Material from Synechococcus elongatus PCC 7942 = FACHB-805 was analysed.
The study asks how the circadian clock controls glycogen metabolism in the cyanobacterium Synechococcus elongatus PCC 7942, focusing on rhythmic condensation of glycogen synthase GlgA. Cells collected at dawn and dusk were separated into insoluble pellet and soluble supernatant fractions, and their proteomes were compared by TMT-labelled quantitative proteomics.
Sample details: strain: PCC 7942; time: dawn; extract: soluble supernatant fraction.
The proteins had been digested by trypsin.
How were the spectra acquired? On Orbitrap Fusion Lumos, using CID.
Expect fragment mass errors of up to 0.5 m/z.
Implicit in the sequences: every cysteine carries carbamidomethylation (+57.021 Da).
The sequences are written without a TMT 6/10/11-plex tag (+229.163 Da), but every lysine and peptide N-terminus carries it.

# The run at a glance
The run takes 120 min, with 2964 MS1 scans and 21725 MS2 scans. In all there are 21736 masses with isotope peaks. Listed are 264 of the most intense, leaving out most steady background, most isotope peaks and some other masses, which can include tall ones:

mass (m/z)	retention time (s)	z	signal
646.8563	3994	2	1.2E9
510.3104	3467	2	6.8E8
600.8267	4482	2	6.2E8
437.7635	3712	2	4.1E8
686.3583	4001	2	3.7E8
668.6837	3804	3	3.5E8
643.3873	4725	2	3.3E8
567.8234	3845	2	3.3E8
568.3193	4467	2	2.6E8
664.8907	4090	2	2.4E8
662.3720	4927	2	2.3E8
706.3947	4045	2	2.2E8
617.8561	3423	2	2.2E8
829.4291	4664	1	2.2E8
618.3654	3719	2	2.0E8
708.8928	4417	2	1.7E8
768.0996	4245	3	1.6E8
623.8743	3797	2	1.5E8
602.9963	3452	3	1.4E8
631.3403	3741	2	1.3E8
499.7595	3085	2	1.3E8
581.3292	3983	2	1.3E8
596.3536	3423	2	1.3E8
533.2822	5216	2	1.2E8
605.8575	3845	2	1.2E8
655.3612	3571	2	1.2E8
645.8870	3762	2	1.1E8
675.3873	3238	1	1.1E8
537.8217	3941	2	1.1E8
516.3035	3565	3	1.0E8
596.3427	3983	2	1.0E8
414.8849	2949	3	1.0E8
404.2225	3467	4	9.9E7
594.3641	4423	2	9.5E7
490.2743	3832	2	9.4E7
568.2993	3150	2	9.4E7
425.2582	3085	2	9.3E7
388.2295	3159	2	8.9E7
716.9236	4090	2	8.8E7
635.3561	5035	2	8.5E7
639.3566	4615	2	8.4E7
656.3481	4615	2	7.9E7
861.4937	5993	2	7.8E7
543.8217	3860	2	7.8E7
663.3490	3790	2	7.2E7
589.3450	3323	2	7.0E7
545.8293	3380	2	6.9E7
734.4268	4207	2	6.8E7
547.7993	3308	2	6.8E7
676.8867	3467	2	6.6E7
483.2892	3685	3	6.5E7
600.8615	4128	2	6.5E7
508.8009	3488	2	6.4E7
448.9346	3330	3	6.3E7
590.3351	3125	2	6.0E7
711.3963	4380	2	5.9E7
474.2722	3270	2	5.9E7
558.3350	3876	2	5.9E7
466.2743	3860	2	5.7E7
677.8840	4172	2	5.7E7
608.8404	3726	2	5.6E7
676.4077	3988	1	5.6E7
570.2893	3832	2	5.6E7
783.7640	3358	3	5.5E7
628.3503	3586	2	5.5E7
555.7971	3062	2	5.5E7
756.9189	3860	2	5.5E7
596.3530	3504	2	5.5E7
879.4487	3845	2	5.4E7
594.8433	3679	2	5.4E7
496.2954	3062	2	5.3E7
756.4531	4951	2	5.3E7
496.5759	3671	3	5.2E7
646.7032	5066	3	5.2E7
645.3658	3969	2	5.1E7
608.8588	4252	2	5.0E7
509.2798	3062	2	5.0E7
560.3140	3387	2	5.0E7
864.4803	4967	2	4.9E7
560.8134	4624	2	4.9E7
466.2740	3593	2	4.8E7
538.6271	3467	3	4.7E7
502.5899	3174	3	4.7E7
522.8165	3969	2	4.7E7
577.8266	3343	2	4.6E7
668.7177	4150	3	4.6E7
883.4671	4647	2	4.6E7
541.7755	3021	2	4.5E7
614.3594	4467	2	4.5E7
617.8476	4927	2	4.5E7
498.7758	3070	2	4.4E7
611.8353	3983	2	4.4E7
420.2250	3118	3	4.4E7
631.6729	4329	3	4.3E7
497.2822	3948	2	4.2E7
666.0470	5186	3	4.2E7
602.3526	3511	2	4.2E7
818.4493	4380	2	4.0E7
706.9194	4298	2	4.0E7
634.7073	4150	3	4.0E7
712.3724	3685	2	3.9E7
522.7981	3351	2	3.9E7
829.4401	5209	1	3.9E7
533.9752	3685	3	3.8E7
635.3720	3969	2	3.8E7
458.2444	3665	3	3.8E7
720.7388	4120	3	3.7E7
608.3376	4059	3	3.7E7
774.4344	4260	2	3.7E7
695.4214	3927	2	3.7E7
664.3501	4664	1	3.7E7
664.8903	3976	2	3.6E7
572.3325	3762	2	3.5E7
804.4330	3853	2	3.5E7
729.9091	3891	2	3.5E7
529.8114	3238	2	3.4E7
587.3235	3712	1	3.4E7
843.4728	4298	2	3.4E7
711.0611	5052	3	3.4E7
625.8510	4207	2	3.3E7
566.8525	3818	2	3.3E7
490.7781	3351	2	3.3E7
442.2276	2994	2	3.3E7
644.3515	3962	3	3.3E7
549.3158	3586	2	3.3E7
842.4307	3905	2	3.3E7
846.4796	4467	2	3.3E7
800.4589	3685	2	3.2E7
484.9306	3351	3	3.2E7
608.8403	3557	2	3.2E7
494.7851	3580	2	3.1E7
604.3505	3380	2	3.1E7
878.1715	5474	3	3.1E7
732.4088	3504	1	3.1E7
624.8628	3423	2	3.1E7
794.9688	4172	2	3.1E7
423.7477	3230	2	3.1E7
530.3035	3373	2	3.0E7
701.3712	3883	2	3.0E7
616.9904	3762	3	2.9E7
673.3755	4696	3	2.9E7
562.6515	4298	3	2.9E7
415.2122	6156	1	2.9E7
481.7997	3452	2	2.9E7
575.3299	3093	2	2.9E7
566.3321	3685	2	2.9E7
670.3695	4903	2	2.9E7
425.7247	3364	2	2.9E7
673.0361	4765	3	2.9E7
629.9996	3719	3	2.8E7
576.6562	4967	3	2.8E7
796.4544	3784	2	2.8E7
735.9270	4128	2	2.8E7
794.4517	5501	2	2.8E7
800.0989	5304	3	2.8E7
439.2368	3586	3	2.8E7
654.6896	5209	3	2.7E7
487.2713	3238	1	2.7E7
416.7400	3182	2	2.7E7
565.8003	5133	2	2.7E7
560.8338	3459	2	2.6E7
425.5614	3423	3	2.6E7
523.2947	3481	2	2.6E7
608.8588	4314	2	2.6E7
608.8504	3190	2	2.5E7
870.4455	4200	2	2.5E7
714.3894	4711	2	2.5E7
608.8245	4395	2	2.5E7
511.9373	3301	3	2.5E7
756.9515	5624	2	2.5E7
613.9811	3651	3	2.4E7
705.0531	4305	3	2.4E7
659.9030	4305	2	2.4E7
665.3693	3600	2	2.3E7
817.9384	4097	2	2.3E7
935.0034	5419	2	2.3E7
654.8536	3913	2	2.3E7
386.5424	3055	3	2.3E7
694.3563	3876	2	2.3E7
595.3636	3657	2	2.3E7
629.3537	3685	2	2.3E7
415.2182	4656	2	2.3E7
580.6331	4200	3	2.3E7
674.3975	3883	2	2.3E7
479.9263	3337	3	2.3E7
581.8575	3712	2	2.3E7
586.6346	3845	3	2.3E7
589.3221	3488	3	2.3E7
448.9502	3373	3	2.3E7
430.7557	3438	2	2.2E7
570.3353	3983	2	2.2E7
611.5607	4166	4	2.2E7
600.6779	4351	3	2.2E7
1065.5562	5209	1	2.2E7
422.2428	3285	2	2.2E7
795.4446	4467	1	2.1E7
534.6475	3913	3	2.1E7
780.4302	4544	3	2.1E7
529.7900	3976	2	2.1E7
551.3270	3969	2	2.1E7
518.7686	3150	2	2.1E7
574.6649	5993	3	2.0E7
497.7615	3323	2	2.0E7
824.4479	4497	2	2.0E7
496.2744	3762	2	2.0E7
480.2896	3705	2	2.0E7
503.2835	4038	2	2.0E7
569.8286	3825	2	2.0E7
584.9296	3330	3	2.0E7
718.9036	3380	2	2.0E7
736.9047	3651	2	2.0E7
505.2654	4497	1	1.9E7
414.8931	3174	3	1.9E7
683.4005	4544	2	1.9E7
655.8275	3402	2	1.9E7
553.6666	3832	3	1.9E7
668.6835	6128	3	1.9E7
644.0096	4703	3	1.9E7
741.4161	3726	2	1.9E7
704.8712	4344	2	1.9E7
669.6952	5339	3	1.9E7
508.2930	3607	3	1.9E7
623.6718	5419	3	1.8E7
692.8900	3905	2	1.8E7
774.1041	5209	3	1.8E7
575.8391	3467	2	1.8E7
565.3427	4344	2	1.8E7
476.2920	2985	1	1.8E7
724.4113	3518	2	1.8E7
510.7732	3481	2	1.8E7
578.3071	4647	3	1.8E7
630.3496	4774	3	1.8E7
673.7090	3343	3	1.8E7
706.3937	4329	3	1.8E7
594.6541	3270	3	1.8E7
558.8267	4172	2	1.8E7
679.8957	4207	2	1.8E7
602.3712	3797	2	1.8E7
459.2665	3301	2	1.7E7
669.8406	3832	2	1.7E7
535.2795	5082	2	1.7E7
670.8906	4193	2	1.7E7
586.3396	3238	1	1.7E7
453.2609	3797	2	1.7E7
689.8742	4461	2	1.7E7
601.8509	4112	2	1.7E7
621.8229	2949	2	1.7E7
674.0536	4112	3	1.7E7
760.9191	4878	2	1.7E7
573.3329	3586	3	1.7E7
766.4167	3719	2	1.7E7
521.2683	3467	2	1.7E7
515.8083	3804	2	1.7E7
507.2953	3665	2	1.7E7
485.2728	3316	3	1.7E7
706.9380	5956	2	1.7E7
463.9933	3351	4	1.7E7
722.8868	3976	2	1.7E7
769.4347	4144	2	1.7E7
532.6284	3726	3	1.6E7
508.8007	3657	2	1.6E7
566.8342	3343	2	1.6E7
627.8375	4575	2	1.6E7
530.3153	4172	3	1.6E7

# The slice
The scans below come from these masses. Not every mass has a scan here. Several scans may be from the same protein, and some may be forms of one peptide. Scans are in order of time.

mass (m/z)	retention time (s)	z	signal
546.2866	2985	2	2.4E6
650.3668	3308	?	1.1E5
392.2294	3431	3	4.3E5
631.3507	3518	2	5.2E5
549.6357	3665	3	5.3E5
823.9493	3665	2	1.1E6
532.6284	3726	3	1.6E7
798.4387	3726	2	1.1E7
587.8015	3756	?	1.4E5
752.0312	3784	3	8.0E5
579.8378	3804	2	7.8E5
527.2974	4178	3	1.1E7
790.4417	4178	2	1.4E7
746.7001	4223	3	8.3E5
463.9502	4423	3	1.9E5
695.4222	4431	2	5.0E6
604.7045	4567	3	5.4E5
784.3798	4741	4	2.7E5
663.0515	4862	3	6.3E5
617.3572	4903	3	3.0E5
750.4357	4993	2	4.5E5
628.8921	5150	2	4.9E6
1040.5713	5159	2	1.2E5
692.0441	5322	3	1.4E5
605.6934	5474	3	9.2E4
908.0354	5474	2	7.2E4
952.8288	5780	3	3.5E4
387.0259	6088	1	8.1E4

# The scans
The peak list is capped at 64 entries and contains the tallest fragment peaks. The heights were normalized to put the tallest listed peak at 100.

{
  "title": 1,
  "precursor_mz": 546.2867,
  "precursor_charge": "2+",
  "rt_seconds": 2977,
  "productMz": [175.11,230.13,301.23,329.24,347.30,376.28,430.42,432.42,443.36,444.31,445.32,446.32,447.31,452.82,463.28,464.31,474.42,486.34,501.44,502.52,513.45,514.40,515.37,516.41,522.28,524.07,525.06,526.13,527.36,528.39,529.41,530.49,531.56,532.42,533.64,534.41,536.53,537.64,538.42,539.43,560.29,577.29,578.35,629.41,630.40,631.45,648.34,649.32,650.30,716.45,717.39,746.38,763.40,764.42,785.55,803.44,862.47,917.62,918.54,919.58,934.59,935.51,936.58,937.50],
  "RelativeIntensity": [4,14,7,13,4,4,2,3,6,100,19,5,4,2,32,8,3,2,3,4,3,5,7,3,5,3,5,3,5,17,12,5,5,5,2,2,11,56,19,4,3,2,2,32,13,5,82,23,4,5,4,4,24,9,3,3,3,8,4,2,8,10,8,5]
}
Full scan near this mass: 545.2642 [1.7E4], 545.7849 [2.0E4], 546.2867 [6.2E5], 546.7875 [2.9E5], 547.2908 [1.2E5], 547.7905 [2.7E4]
Fragment assignments: {"y1": 175.11, "y3": 376.28, "y4": 463.28, "y5": 577.29, "y6": 648.34, "y7": 763.40, "b1": 329.24, "b2": 444.31, "b3": 515.37, "b4": 629.41, "b5": 716.45, "b6": 803.44, "b7": 917.62, "y5-NH3": 560.29, "y7-NH3": 746.38, "b6-H2O": 785.55, "a1": 301.23, "p-H2O++": 537.64, "b2 isotope": 445.32, "y4 isotope": 464.31, "b3 isotope": 516.41, "y6 isotope": 649.32, "y7 isotope": 764.42, "b7 isotope": 918.54}
Proposed peptides: {"VN(deam)ANSSNR": 0.70, "VNAN(deam)SSNR": 0.25}
These differ only in where the modification sits.
Protein: Acetolactate synthase small subunit (Synpcc7942_2434, Q31KF5)

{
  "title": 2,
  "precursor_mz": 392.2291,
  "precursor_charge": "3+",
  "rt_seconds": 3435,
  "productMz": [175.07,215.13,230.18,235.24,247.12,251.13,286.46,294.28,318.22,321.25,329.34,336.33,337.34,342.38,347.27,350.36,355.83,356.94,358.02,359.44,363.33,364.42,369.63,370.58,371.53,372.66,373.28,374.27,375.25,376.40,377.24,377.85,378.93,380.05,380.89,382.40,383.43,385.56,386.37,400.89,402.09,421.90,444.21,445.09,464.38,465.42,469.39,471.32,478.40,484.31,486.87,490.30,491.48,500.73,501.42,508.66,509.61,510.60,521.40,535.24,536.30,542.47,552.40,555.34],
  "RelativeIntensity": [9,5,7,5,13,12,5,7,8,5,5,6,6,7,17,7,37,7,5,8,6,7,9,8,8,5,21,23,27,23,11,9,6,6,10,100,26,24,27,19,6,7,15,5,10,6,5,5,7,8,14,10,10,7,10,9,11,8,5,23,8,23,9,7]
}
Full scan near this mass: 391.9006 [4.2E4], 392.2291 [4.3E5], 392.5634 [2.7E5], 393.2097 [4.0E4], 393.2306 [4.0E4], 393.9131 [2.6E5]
Fragment assignments: {"y1": 175.07, "y3": 375.25, "y4": 490.30, "b2": 501.42, "b5++": 400.89, "b6++": 444.21, "b2-NH3": 484.31}
Proposed peptides: {"RDAIDSIR": 0.99}
Protein: Ribosome-recycling factor (frr, Q31QY0)

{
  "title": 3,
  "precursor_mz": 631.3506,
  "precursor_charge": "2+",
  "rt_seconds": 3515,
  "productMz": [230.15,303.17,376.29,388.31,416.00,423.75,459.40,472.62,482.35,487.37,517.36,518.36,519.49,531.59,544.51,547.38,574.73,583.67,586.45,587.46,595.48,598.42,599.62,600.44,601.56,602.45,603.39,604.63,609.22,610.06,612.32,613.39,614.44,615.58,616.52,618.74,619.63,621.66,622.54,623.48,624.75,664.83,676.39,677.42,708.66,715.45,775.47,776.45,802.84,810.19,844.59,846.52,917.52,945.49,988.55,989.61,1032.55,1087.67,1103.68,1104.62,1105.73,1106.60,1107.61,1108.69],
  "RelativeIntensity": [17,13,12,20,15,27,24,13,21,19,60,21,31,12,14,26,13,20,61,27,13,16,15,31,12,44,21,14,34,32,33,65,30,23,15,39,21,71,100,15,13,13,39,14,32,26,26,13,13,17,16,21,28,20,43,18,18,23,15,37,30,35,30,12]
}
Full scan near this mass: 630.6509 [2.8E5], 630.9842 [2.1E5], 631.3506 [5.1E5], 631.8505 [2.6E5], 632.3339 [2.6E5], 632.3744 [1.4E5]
Fragment assignments: {"y5": 487.37, "y6": 586.45, "y7": 715.45, "y8": 844.59, "y9": 945.49, "b3": 547.38, "b4": 676.39, "b5": 775.47, "b6": 846.52, "b7": 917.52, "b8": 988.55, "b9": 1087.67, "a3": 519.49, "p-H2O++": 622.54, "y6 isotope": 587.46, "b4 isotope": 677.42, "b5 isotope": 776.45, "b8 isotope": 989.61}
Proposed peptides: {"STEEVAAAVR": 0.99}
Protein: Glycolate oxidase subunit GlcD (Synpcc7942_0276, Q31RL1)

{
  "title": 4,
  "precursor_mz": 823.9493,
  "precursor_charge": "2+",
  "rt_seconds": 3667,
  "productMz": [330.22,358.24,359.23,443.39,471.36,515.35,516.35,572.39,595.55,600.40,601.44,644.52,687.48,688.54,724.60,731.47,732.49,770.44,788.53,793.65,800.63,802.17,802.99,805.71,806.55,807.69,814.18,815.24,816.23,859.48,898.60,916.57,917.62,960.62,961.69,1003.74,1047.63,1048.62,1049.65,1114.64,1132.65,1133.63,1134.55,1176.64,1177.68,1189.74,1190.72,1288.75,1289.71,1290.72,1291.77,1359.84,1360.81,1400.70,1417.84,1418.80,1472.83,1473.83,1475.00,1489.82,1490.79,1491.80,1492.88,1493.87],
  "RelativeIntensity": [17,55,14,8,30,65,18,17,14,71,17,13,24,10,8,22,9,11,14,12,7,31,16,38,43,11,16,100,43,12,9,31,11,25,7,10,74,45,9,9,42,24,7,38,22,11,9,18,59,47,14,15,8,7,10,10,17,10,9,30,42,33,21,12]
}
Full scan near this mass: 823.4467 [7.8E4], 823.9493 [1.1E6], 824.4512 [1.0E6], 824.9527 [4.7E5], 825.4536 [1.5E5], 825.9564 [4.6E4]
Fragment assignments: {"y5": 515.35, "y6": 644.52, "y7": 731.47, "y8": 859.48, "y9": 960.62, "y10": 1047.63, "y11": 1176.64, "y12": 1289.71, "b1": 358.24, "b2": 471.36, "b3": 600.40, "b4": 687.48, "b5": 788.53, "b6": 916.57, "b8": 1132.65, "b9": 1189.74, "b10": 1288.75, "b11": 1359.84, "b12": 1472.83, "b5-H2O": 770.44, "b6-H2O": 898.60, "b8-H2O": 1114.64, "a1": 330.22, "a2": 443.39, "a3": 572.39, "p-H2O++": 815.24, "y5 isotope": 516.35, "b3 isotope": 601.44, "b4 isotope": 688.54, "y7 isotope": 732.49, "b6 isotope": 917.62, "y9 isotope": 961.69, "y10 isotope": 1048.62, "b8 isotope": 1133.63, "y11 isotope": 1177.68, "b9 isotope": 1190.72, "y12 isotope": 1290.72, "b11 isotope": 1360.81, "b12 isotope": 1473.83}
Proposed peptides: {"QLESTQSEGVALR": 0.99}
Protein: Modulator of DNA gyrase (Synpcc7942_1589, Q31MV0)

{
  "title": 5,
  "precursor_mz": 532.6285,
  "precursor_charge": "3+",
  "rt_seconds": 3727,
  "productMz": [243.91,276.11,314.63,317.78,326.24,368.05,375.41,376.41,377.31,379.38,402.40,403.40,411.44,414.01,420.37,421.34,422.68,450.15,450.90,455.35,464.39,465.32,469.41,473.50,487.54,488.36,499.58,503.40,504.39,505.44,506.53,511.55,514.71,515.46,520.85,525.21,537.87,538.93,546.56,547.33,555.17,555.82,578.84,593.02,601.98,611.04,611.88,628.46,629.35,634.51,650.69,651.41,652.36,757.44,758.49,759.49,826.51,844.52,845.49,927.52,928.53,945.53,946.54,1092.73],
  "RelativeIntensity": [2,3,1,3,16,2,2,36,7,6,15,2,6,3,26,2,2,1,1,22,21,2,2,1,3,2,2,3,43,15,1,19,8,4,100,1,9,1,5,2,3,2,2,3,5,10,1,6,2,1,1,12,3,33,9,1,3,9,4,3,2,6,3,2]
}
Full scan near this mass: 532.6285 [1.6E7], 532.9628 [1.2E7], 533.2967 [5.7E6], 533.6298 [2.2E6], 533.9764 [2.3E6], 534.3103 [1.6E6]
Fragment assignments: {"y1": 376.41, "y2": 504.39, "y3": 651.41, "y3++": 326.24, "y5++": 420.37, "b4": 628.46, "b5": 757.44, "b5++": 379.38, "b6": 844.52, "b7": 945.53, "b8": 1092.73, "b9++": 611.04, "y5-H2O++": 411.44, "b6-H2O": 826.51, "b7-H2O": 927.52, "b7-H2O++": 464.39, "b8-H2O++": 537.87, "b9-H2O++": 601.98, "y1 isotope": 377.31, "y2 isotope": 505.44, "b4 isotope": 629.35, "y3 isotope": 652.36, "b5 isotope": 758.49, "b6 isotope": 845.49, "b7-H2O isotope": 928.53, "b7 isotope": 946.54}
Proposed peptides: {"LADVESTM(ox)QK": 0.99}
Protein: Ribosome-recycling factor (frr, Q31QY0)

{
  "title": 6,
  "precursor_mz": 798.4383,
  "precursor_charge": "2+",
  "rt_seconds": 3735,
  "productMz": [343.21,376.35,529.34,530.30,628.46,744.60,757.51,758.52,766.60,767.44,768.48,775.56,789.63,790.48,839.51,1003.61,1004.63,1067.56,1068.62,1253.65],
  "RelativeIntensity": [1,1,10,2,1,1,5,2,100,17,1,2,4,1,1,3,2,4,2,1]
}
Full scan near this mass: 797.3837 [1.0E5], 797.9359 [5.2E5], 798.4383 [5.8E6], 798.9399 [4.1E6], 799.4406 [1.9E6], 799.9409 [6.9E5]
The same neutral mass as scan 5, in a different charge state and at about the same time. Shared peaks include scan 5's b4, b5 and y1.
Fragment assignments: {"y1": 376.35, "y7": 1067.56, "b3": 529.34, "b4": 628.46, "b5": 757.51, "p-H2O++": 789.63, "b3 isotope": 530.30, "b5 isotope": 758.52, "y7 isotope": 1068.62}
Proposed peptides: {"LADVESTM(ox)QK": 0.90}
Protein: Ribosome-recycling factor (frr, Q31QY0)

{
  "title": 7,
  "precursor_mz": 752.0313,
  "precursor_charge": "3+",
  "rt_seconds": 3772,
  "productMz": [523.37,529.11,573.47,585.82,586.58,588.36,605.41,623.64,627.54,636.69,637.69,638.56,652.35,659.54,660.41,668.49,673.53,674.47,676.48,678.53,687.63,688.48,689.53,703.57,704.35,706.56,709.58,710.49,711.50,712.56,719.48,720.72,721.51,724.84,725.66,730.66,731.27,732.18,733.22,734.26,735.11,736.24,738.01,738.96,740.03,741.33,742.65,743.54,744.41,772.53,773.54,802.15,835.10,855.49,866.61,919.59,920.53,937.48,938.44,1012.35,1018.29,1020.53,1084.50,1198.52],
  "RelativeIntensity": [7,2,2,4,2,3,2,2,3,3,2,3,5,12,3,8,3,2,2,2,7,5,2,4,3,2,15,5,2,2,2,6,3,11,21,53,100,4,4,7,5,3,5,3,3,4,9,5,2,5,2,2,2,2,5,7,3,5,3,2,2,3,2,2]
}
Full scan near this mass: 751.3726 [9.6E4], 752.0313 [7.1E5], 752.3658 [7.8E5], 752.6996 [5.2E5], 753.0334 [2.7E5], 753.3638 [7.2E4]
Fragment assignments: {"y4": 523.37, "y5": 652.35, "y8": 937.48, "y9": 1084.50, "y10": 1198.52, "y11++": 668.49, "b4": 588.36, "b6": 772.53, "b7": 919.59, "b14++": 866.61, "b10++ or b5": 659.54, "b6 isotope": 773.54, "y8 isotope": 938.44}
Proposed peptides: {"SSLAALM(ox)HNM(ox)GEVEYQGR": 0.99}
Protein: DUF3531 domain-containing protein (Synpcc7942_0562, Q31QS5)

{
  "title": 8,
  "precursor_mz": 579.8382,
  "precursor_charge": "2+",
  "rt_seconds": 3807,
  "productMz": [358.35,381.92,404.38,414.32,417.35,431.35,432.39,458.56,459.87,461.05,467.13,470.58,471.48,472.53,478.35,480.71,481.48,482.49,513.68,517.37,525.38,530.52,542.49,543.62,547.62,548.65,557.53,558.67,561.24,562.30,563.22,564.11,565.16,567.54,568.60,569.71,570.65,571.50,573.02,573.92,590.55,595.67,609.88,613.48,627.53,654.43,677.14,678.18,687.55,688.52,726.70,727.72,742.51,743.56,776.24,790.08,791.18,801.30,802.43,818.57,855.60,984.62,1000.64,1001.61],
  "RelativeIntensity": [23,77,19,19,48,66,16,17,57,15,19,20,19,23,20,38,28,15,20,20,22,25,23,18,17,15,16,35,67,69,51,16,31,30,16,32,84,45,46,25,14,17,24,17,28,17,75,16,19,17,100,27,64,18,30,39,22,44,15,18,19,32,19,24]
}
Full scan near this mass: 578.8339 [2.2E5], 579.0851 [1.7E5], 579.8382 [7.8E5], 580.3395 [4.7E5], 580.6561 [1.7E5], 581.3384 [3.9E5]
Fragment assignments: {"y3": 417.35, "y7": 801.30, "b1": 358.35, "b3": 542.49, "b4": 613.48, "b5": 742.51, "b6": 855.60, "b7": 984.62, "b3-NH3": 525.38, "p-H2O++": 570.65, "b5 isotope": 743.56, "y7 isotope": 802.43}
Proposed peptides: {"QIAAELER": 0.98}
Protein: Small GTP-binding protein domain (Synpcc7942_1709, Q31MI0)

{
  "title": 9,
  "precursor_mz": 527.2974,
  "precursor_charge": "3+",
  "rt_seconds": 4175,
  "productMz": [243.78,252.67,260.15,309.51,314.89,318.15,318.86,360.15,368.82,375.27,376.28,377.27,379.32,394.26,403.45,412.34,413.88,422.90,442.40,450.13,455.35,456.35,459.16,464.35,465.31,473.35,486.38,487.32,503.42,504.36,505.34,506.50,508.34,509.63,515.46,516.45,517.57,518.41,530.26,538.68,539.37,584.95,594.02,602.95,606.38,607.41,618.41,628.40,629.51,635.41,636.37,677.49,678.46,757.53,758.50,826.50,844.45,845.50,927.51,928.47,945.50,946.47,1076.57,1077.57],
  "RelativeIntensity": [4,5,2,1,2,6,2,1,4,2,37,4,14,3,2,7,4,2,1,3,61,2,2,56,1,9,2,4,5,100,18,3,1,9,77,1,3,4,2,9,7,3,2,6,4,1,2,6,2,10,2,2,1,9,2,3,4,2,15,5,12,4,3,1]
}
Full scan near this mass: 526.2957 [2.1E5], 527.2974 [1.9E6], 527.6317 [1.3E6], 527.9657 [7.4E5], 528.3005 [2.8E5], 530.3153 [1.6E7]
Compared with scan 6, the neutral mass is about 15.99 Da lighter. The peaks in common include scan 6's b4, b5 and y1.
Fragment assignments: {"y1": 376.28, "y2": 504.36, "y2++": 252.67, "y3": 635.41, "y4++": 368.82, "y5++": 412.34, "b4": 628.40, "b5": 757.53, "b5++": 379.32, "b6": 844.45, "b7": 945.50, "b7++": 473.35, "b8": 1076.57, "b8++": 538.68, "b9++": 602.95, "y2-NH3": 487.32, "b6-H2O": 826.50, "b6-H2O++": 413.88, "b7-H2O": 927.51, "b7-H2O++": 464.35, "y1 isotope": 377.27, "y2 isotope": 505.34, "b4 isotope": 629.51, "y3 isotope": 636.37, "b5 isotope": 758.50, "b6 isotope": 845.50, "b7-H2O isotope": 928.47, "b7 isotope": 946.47, "b8 isotope": 1077.57}
Proposed peptides: {"LADVESTMQK": 0.99}
Protein: Ribosome-recycling factor (frr, Q31QY0)

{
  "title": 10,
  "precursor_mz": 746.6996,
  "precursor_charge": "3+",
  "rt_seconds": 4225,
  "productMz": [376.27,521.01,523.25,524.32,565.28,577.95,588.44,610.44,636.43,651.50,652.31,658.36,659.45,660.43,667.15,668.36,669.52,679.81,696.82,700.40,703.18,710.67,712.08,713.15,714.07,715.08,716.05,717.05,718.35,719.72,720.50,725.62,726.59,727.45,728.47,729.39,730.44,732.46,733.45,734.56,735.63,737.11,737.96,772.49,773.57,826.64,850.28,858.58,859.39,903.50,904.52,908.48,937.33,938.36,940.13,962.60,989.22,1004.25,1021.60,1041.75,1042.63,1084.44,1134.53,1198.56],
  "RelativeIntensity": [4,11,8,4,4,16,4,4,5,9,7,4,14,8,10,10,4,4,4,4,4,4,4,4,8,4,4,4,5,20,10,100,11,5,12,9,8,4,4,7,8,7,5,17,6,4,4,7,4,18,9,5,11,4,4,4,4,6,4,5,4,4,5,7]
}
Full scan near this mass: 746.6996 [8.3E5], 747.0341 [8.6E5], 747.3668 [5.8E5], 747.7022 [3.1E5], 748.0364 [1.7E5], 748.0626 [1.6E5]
Against scan 7, the neutral mass is about 16.00 Da lighter. The peaks in common include scan 7's b4, b6, y4, y8, y9, y10 and y11++. Moved by the same mass, divided by the ion's charge: that scan's b7 to 903.50, b14++ to 858.58.
Fragment assignments: {"y4": 523.25, "y8": 937.33, "y9": 1084.44, "y10": 1198.56, "y11++": 668.36, "b4": 588.44, "b6": 772.49, "b7": 903.50, "b8++": 521.01, "b9++": 577.95, "b10++": 651.50, "b11++": 679.81, "b14++": 858.58, "b15++": 940.13, "y12-NH3++": 725.62, "b5 or y11-H2O++": 659.45, "y4 isotope": 524.32, "b6 isotope": 773.57, "b7 isotope": 904.52, "y8 isotope": 938.36}
Proposed peptides: {"SSLAALMHNM(ox)GEVEYQGR": 0.99}
Protein: DUF3531 domain-containing protein (Synpcc7942_0562, Q31QS5)

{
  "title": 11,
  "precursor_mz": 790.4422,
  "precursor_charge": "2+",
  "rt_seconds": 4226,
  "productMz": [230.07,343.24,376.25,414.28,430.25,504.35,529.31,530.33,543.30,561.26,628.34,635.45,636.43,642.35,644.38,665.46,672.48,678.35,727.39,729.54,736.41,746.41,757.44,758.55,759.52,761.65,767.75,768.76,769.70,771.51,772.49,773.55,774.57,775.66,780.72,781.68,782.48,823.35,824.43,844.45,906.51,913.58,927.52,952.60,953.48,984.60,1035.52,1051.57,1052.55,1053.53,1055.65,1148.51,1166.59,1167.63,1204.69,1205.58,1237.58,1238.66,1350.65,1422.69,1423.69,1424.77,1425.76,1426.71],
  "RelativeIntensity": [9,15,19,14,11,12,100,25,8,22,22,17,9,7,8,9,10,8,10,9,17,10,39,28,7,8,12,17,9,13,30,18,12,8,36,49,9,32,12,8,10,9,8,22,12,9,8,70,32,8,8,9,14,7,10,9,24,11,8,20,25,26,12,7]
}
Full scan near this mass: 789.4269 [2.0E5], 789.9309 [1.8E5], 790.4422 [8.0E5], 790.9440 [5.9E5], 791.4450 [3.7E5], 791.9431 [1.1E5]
Same neutral mass as scan 9, at another charge. Recurring here: scan 9's b4, b5, b6, y1, y2 and y3.
Fragment assignments: {"y1": 376.25, "y2": 504.35, "y3": 635.45, "y4": 736.41, "y5": 823.35, "y6": 952.60, "y7": 1051.57, "y8": 1166.59, "y9": 1237.58, "b1": 343.24, "b2": 414.28, "b3": 529.31, "b4": 628.34, "b5": 757.44, "b6": 844.45, "b9": 1204.69, "b7-H2O": 927.52, "p-H2O++": 781.68, "b3 isotope": 530.33, "y3 isotope": 636.43, "y5 isotope": 824.43, "y6 isotope": 953.48, "y7 isotope": 1052.55, "y8 isotope": 1167.63, "b9 isotope": 1205.58, "y9 isotope": 1238.66}
Proposed peptides: {"LADVESTMQK": 0.99}
Protein: Ribosome-recycling factor (frr, Q31QY0)

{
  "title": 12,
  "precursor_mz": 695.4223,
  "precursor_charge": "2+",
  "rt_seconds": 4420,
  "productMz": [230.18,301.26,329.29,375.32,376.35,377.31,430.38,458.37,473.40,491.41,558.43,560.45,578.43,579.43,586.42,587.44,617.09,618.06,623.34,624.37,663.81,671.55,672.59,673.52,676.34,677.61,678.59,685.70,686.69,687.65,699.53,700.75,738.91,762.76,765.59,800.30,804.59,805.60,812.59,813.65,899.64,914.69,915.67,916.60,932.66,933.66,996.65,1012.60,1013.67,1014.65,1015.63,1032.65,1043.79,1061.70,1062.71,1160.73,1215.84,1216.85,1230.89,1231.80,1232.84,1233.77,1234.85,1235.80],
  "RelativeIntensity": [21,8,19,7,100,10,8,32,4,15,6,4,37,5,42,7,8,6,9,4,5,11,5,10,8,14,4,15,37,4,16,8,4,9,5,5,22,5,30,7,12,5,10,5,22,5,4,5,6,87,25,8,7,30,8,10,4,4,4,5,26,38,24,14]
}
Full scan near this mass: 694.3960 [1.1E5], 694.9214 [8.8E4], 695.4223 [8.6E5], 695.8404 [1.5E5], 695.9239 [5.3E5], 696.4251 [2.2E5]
Fragment assignments: {"y1": 376.35, "y2": 491.41, "y3": 578.43, "y5": 804.59, "y6": 932.66, "y7": 1061.70, "b1": 329.29, "b2": 458.37, "b3": 586.42, "b4": 699.53, "b5": 812.59, "b6": 899.64, "b7": 1014.65, "y2-H2O": 473.40, "y3-H2O": 560.45, "y4-H2O": 673.52, "y6-H2O": 914.69, "y6-NH3": 915.67, "y7-H2O": 1043.79, "b7-H2O": 996.65, "a1": 301.26, "a2": 430.38, "a3": 558.43, "a4": 671.55, "p-H2O++": 686.69, "y1 isotope": 377.31, "y3 isotope": 579.43, "b3 isotope": 587.44, "y5 isotope": 805.60, "b5 isotope": 813.65, "y6-NH3 isotope": 916.60, "y6 isotope": 933.66, "b7 isotope": 1015.63, "y7 isotope": 1062.71}
Proposed peptides: {"VEQLLSDK": 0.99}
Protein: Ribosome-recycling factor (frr, Q31QY0)

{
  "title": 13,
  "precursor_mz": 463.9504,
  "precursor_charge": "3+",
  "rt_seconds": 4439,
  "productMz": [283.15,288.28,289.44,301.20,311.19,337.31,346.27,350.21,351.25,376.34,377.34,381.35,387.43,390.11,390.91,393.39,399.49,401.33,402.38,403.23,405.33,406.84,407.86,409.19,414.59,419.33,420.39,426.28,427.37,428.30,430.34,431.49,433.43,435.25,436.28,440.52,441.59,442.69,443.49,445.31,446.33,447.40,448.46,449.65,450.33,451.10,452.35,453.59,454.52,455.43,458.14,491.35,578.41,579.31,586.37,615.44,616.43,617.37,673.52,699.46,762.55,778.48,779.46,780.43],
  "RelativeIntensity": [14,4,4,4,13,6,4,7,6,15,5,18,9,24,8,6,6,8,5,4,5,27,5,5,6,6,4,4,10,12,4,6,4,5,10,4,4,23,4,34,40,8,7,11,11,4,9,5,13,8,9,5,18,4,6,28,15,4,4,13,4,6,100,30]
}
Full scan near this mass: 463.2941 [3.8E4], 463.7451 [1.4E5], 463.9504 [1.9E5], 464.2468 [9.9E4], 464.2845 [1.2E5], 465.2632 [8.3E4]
The same neutral mass as scan 12, at another charge and at about the same time. The peaks in common include scan 12's b3, b4, y1, y2 and y3.
Fragment assignments: {"y1": 376.34, "y2": 491.35, "y3": 578.41, "y4++": 346.27, "b3": 586.37, "b4": 699.46, "b5++": 406.84, "b6++": 450.33, "a2": 430.34, "y1 isotope": 377.34, "y3 isotope": 579.31}
Proposed peptides: {"VEQLLSDK": 0.90}
Protein: Ribosome-recycling factor (frr, Q31QY0)

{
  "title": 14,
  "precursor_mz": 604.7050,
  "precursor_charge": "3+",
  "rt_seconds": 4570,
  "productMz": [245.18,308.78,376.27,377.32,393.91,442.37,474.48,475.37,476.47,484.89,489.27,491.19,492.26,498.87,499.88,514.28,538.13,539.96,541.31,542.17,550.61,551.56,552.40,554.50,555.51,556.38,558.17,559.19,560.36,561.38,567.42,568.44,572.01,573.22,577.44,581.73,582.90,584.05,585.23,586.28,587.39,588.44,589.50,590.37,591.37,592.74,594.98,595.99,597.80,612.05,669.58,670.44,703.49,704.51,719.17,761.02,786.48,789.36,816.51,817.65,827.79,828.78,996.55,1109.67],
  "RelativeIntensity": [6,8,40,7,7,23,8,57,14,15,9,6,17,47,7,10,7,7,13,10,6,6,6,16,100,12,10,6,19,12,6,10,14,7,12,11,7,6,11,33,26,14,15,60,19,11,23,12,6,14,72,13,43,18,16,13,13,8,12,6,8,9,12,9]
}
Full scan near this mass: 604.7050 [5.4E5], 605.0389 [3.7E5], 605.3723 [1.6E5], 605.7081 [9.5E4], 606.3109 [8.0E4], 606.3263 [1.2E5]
Fragment assignments: {"y1": 376.27, "y2": 475.37, "y3": 590.37, "y4": 703.49, "y5": 816.51, "y7++": 514.28, "b3++": 308.78, "b5": 786.48, "b5++": 393.91, "b6++": 442.37, "b7": 996.55, "b7++": 498.87, "b8": 1109.67, "b8++": 555.51, "b9++": 612.05, "b10++": 669.58, "b11++": 719.17, "y8-H2O++": 554.50, "y1 isotope": 377.32, "y2 isotope": 476.47, "y3 isotope": 591.37, "y4 isotope": 704.51, "y5 isotope": 817.65}
Proposed peptides: {"DRDAVPIILDVK": 0.99}
Protein: Helicase HerA central domain-containing protein (Synpcc7942_0981, Q31PK8)

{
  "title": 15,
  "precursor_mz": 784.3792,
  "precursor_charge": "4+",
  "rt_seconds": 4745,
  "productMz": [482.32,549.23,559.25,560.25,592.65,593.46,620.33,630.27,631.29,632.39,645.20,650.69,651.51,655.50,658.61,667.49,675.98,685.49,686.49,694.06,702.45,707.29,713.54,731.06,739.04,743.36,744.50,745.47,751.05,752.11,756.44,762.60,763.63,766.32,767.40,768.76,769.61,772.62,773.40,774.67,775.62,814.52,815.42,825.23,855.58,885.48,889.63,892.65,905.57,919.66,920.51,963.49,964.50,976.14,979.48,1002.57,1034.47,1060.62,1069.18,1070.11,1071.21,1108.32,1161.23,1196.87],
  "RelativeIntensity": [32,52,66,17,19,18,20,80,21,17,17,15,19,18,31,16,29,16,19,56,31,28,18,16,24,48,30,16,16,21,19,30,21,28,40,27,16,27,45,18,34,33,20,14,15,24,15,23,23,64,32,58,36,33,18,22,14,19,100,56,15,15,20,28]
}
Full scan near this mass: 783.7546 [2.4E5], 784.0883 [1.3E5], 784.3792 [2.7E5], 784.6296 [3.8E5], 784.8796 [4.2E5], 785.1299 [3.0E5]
Fragment assignments: {"y4": 559.25, "y5": 630.27, "y6": 743.36, "y7": 814.52, "y8": 885.48, "y16++": 892.65, "y20++": 1108.32, "b5": 702.45, "b13++": 773.40, "b15++": 919.66, "b16++": 976.14, "b18++": 1069.18, "b20++": 1161.23, "b21++": 1196.87, "y4 isotope": 560.25, "y5 isotope": 631.29, "y6 isotope": 744.50, "y7 isotope": 815.42}
Proposed peptides: {"AACLGFATDNTHGYEIADLAAIAHCSR": 0.99}
Protein: Glucanase (Synpcc7942_2270, Q31KW9)

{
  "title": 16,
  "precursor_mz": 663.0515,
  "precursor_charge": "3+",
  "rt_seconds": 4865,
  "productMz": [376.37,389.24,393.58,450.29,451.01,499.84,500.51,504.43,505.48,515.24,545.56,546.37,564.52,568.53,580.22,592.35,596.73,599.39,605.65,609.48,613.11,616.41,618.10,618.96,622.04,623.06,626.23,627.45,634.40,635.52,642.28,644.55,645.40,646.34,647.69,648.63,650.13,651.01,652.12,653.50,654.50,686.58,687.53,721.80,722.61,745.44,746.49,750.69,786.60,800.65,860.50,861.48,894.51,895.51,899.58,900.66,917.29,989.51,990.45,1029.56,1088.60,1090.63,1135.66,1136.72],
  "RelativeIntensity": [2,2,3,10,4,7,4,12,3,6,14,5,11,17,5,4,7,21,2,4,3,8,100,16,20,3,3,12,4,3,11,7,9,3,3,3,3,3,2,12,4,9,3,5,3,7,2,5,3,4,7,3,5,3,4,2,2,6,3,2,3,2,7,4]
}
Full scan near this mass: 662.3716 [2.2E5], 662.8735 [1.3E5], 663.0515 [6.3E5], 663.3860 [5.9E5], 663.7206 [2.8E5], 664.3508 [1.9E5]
Fragment assignments: {"y3": 389.24, "y6": 616.41, "y7": 745.44, "y8": 860.50, "y9": 989.51, "y10": 1088.60, "y12++": 651.01, "b5": 786.60, "b6": 899.58, "b6++": 450.29, "b8++": 564.52, "b9++": 622.04, "b10++": 686.58, "y6-NH3": 599.39, "y12-NH3++ or y12-H2O++": 642.28, "y7 isotope": 746.49, "y8 isotope": 861.48, "b6 isotope": 900.66, "y9 isotope": 990.45}
Proposed peptides: {"RTLSVLVEDEAGVLTR": 0.99}
Protein: Acetolactate synthase small subunit (Synpcc7942_2434, Q31KF5)

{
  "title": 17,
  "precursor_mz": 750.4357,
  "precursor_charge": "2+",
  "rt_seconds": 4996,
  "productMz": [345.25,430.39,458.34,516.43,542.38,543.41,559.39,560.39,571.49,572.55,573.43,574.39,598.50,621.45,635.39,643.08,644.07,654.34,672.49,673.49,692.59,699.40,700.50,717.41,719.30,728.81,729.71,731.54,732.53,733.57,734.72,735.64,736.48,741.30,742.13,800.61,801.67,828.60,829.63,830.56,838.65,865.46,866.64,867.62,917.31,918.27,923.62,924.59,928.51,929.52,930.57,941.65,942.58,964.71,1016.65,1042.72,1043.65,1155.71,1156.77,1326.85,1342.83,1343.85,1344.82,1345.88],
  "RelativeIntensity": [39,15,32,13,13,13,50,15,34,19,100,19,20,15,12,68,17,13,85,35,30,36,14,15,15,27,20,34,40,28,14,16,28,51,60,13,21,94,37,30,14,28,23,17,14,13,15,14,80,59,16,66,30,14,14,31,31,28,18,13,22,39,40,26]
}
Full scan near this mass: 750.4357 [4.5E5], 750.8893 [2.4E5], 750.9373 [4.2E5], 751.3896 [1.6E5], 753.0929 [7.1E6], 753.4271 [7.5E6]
Fragment assignments: {"y5": 559.39, "y6": 672.49, "y9": 1042.72, "y10": 1155.71, "b1": 345.25, "b2": 458.34, "b3": 571.49, "b4": 699.40, "b5": 828.60, "b6": 941.65, "y5-NH3": 542.38, "b6-H2O": 923.62, "a2": 430.39, "p-H2O++": 741.30, "y5 isotope": 560.39, "y6 isotope": 673.49, "b4 isotope": 700.50, "b5 isotope": 829.63, "b6 isotope": 942.58, "y10 isotope": 1156.77}
Proposed peptides: {"DLLQELPSLSR": 0.99}
Protein: Helicase HerA central domain-containing protein (Synpcc7942_0981, Q31PK8)

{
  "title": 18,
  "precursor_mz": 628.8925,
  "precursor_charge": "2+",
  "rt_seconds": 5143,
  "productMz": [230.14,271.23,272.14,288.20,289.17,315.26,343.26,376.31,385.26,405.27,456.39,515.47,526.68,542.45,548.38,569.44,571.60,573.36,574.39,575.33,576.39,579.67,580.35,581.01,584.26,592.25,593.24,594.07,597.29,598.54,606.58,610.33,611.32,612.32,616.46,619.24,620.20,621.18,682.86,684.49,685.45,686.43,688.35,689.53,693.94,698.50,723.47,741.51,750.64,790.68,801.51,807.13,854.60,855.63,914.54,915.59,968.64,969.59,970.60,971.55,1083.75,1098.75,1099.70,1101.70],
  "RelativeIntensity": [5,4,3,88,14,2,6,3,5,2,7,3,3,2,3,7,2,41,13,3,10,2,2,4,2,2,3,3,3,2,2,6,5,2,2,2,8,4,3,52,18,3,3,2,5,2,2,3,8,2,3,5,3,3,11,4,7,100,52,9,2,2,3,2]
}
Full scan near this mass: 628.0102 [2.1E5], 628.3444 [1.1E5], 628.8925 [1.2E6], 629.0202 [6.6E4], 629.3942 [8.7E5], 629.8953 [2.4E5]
Fragment assignments: {"y2": 288.20, "y5": 573.36, "y6": 688.35, "y7": 801.51, "y8": 914.54, "b1": 343.26, "b2": 456.39, "b3": 569.44, "b4": 684.49, "b5": 741.51, "b6": 854.60, "b7": 969.59, "y2-NH3": 271.23, "y3-H2O": 385.26, "b5-H2O": 723.47, "a1": 315.26, "p-H2O++": 620.20, "y5 isotope": 574.39, "b4 isotope": 685.45, "y8 isotope": 915.59, "b7 isotope": 970.60}
Proposed peptides: {"ILLDGIDLR": 0.85, "ILIDGIDIR": 0.10}
The sequence fits with Ile and with Leu.
Protein: ATPase (Synpcc7942_2109, Q31LD0)

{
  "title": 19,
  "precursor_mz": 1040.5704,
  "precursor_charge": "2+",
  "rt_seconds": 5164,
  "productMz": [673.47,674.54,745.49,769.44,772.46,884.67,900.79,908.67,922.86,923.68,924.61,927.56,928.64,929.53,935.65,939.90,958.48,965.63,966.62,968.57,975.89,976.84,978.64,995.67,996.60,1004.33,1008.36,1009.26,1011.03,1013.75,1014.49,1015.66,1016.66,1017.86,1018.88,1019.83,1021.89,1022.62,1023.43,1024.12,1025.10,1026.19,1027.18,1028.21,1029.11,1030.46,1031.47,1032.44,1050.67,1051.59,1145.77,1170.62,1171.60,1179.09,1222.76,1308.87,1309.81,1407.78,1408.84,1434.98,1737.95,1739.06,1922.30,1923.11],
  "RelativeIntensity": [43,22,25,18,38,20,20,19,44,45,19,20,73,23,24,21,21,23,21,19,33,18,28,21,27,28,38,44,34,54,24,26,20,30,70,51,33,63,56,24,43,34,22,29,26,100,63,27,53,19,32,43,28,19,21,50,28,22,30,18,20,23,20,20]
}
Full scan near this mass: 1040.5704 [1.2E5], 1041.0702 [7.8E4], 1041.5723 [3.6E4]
Fragment assignments: {"y6": 745.49, "y9": 1030.46, "y10": 1145.77, "y11": 1308.87, "y12": 1407.78, "y15": 1737.95, "b4": 673.47, "b5": 772.46, "b6": 935.65, "b7": 1050.67, "b9": 1222.76, "b11": 1434.98, "a7": 1022.62, "b4 isotope": 674.54, "b7 isotope": 1051.59, "y11 isotope": 1309.81, "y15 isotope": 1739.06}
Proposed peptides: {"LTTQVYDATLVQLTER": 0.90}
Protein: NAD(P)H-quinone oxidoreductase chain 4 2 (ndhD2, Q31LR3)

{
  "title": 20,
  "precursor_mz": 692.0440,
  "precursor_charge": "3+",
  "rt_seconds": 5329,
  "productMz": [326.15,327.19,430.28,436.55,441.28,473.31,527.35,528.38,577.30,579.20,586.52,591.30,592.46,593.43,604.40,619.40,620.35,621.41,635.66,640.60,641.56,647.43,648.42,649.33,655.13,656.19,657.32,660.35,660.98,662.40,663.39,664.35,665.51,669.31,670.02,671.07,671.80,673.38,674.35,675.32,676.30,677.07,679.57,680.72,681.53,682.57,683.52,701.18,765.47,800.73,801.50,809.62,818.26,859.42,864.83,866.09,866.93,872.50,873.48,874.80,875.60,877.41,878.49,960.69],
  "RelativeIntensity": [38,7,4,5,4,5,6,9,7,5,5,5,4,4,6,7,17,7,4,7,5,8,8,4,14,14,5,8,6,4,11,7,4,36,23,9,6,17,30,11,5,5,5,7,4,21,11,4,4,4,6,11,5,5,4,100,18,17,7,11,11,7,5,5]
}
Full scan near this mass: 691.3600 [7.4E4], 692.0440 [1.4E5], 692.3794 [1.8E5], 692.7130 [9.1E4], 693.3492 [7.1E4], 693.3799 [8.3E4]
Fragment assignments: {"y3": 326.15, "y8": 765.47, "b2": 473.31, "b4": 673.38, "b5": 801.50, "b6": 872.50, "b15++": 874.80, "b14-H2O++": 809.62, "b15-H2O++": 866.09, "b6 isotope": 873.48}
Proposed peptides: {"DQVTQAPGPWGPATLPPL": 0.90}
Protein: TPR repeat (Synpcc7942_0561, Q31QS6)

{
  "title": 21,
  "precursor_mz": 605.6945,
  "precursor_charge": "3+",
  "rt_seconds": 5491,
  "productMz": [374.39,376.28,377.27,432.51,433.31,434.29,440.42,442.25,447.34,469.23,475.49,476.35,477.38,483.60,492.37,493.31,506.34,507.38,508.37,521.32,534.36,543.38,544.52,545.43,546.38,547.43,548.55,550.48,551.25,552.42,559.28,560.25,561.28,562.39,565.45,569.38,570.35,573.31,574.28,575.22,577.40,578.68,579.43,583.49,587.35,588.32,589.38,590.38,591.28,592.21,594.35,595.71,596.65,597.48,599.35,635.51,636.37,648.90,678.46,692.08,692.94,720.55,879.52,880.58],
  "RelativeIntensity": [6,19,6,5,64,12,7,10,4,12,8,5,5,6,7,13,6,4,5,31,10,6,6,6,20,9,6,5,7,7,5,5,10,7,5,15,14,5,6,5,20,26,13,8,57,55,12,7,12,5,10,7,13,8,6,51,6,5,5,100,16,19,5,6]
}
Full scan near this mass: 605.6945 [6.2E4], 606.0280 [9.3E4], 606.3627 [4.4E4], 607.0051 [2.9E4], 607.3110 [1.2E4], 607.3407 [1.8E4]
Fragment assignments: {"y1": 376.28, "y2": 433.31, "y3": 546.38, "y9++": 587.35, "b10++": 635.51, "b11++": 692.08, "b12++": 720.55, "b8-H2O++": 534.36, "y1 isotope": 377.27, "y2 isotope": 434.29, "y3 isotope": 547.43}
Proposed peptides: {"SPLDDSLQAILGK": 0.90}
Protein: Helicase HerA central domain-containing protein (Synpcc7942_0981, Q31PK8)

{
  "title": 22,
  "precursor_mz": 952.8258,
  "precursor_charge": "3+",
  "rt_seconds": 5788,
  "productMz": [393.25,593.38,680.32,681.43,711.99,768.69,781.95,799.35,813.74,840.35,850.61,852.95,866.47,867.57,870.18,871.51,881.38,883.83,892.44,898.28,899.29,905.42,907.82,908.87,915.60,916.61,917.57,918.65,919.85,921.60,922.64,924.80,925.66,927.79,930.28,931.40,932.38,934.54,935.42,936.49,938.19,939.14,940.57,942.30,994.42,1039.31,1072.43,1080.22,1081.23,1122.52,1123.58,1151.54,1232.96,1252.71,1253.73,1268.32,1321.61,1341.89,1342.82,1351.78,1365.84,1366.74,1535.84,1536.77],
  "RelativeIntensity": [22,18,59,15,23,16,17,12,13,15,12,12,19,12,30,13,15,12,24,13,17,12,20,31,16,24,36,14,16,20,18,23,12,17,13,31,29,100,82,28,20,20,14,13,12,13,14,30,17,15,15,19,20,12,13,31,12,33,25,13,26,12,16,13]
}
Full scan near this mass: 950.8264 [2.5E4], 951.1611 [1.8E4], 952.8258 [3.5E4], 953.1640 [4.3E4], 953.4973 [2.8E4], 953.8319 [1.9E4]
Fragment assignments: {"y6": 680.32, "y8": 866.47, "y9": 994.42, "y10": 1122.52, "y12": 1321.61, "y17++": 924.80, "b9": 1252.71, "b10": 1365.84, "b12": 1535.84, "b12++": 768.69, "b22++": 1268.32, "b23++": 1341.89, "y17-H2O++": 915.60, "y3 or b1": 393.25, "b3 or y5": 593.38, "b18-H2O++ or y20-H2O++": 1080.22, "b19-H2O++ or y21-H2O++": 1123.58, "y23++ or b21++": 1232.96, "y6 isotope": 681.43, "y8 isotope": 867.57, "b10 isotope": 1366.74, "b12 isotope": 1536.77}
Proposed peptides: {"YSISELSGWLGIAQQQSVSEAAFR": 0.90}
Protein: non-specific serine/threonine protein kinase (Synpcc7942_1121, Q31P68)

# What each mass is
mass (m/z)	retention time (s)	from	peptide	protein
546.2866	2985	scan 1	VN(deam)ANSSNR (site uncertain)	Acetolactate synthase small subunit (Q31KF5)
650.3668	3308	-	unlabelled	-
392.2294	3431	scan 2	RDAIDSIR	frr
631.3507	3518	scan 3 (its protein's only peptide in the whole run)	STEEVAAAVR	Glycolate oxidase subunit GlcD (Q31RL1) (rests on one peptide)
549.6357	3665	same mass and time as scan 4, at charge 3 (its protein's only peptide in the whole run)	QLESTQSEGVALR	Modulator of DNA gyrase (Q31MV0) (rests on one peptide)
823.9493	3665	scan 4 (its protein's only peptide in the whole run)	QLESTQSEGVALR	Modulator of DNA gyrase (Q31MV0) (rests on one peptide)
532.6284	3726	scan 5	LADVESTM(ox)QK	frr
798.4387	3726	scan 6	LADVESTM(ox)QK	frr
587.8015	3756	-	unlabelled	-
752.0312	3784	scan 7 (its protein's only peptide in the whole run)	SSLAALM(ox)HNM(ox)GEVEYQGR	DUF3531 domain-containing protein (Q31QS5) (rests on one peptide)
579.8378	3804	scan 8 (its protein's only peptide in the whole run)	QIAAELER	Small GTP-binding protein domain (Q31MI0) (rests on one peptide)
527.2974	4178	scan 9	LADVESTMQK	frr
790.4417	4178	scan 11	LADVESTMQK	frr
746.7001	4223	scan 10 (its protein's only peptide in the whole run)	SSLAALMHNM(ox)GEVEYQGR	DUF3531 domain-containing protein (Q31QS5) (rests on one peptide)
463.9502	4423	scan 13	VEQLLSDK	frr
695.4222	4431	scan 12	VEQLLSDK	frr
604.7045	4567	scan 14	DRDAVPIILDVK	Helicase HerA central domain-containing protein (Q31PK8)
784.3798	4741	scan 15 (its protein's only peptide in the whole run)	AACLGFATDNTHGYEIADLAAIAHCSR	Glucanase (Q31KW9) (rests on one peptide)
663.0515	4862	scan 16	RTLSVLVEDEAGVLTR	Acetolactate synthase small subunit (Q31KF5)
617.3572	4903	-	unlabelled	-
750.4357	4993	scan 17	DLLQELPSLSR	Helicase HerA central domain-containing protein (Q31PK8)
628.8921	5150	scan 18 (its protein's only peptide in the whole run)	ILLDGIDLR	ATPase (Q31LD0) (rests on one peptide)
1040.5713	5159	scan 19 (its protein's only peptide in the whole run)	LTTQVYDATLVQLTER	ndhD2 (rests on one peptide)
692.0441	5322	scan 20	DQVTQAPGPWGPATLPPL	TPR repeat (Q31QS6)
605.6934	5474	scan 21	SPLDDSLQAILGK	Helicase HerA central domain-containing protein (Q31PK8)
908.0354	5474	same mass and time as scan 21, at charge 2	SPLDDSLQAILGK	Helicase HerA central domain-containing protein (Q31PK8)
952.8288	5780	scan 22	YSISELSGWLGIAQQQSVSEAAFR	non-specific serine/threonine protein kinase (Q31P68)
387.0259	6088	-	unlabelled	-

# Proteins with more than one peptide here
- Scans 1 and 16: 2 peptides of Acetolactate synthase small subunit (Synpcc7942_2434, Q31KF5). These scans cover residues 3-18 and 91-98 of its 172 residues.
- Scans 2, 5, 6, 9, 11, 12 and 13: 3 peptides of Ribosome-recycling factor (frr, Q31QY0). These scans cover residues 3-12, 130-137 and 168-175 of its 182 residues.
- Scans 14, 17 and 21: 3 peptides of Helicase HerA central domain-containing protein (Synpcc7942_0981, Q31PK8). These scans cover residues 51-63, 163-174 and 484-494 of its 564 residues.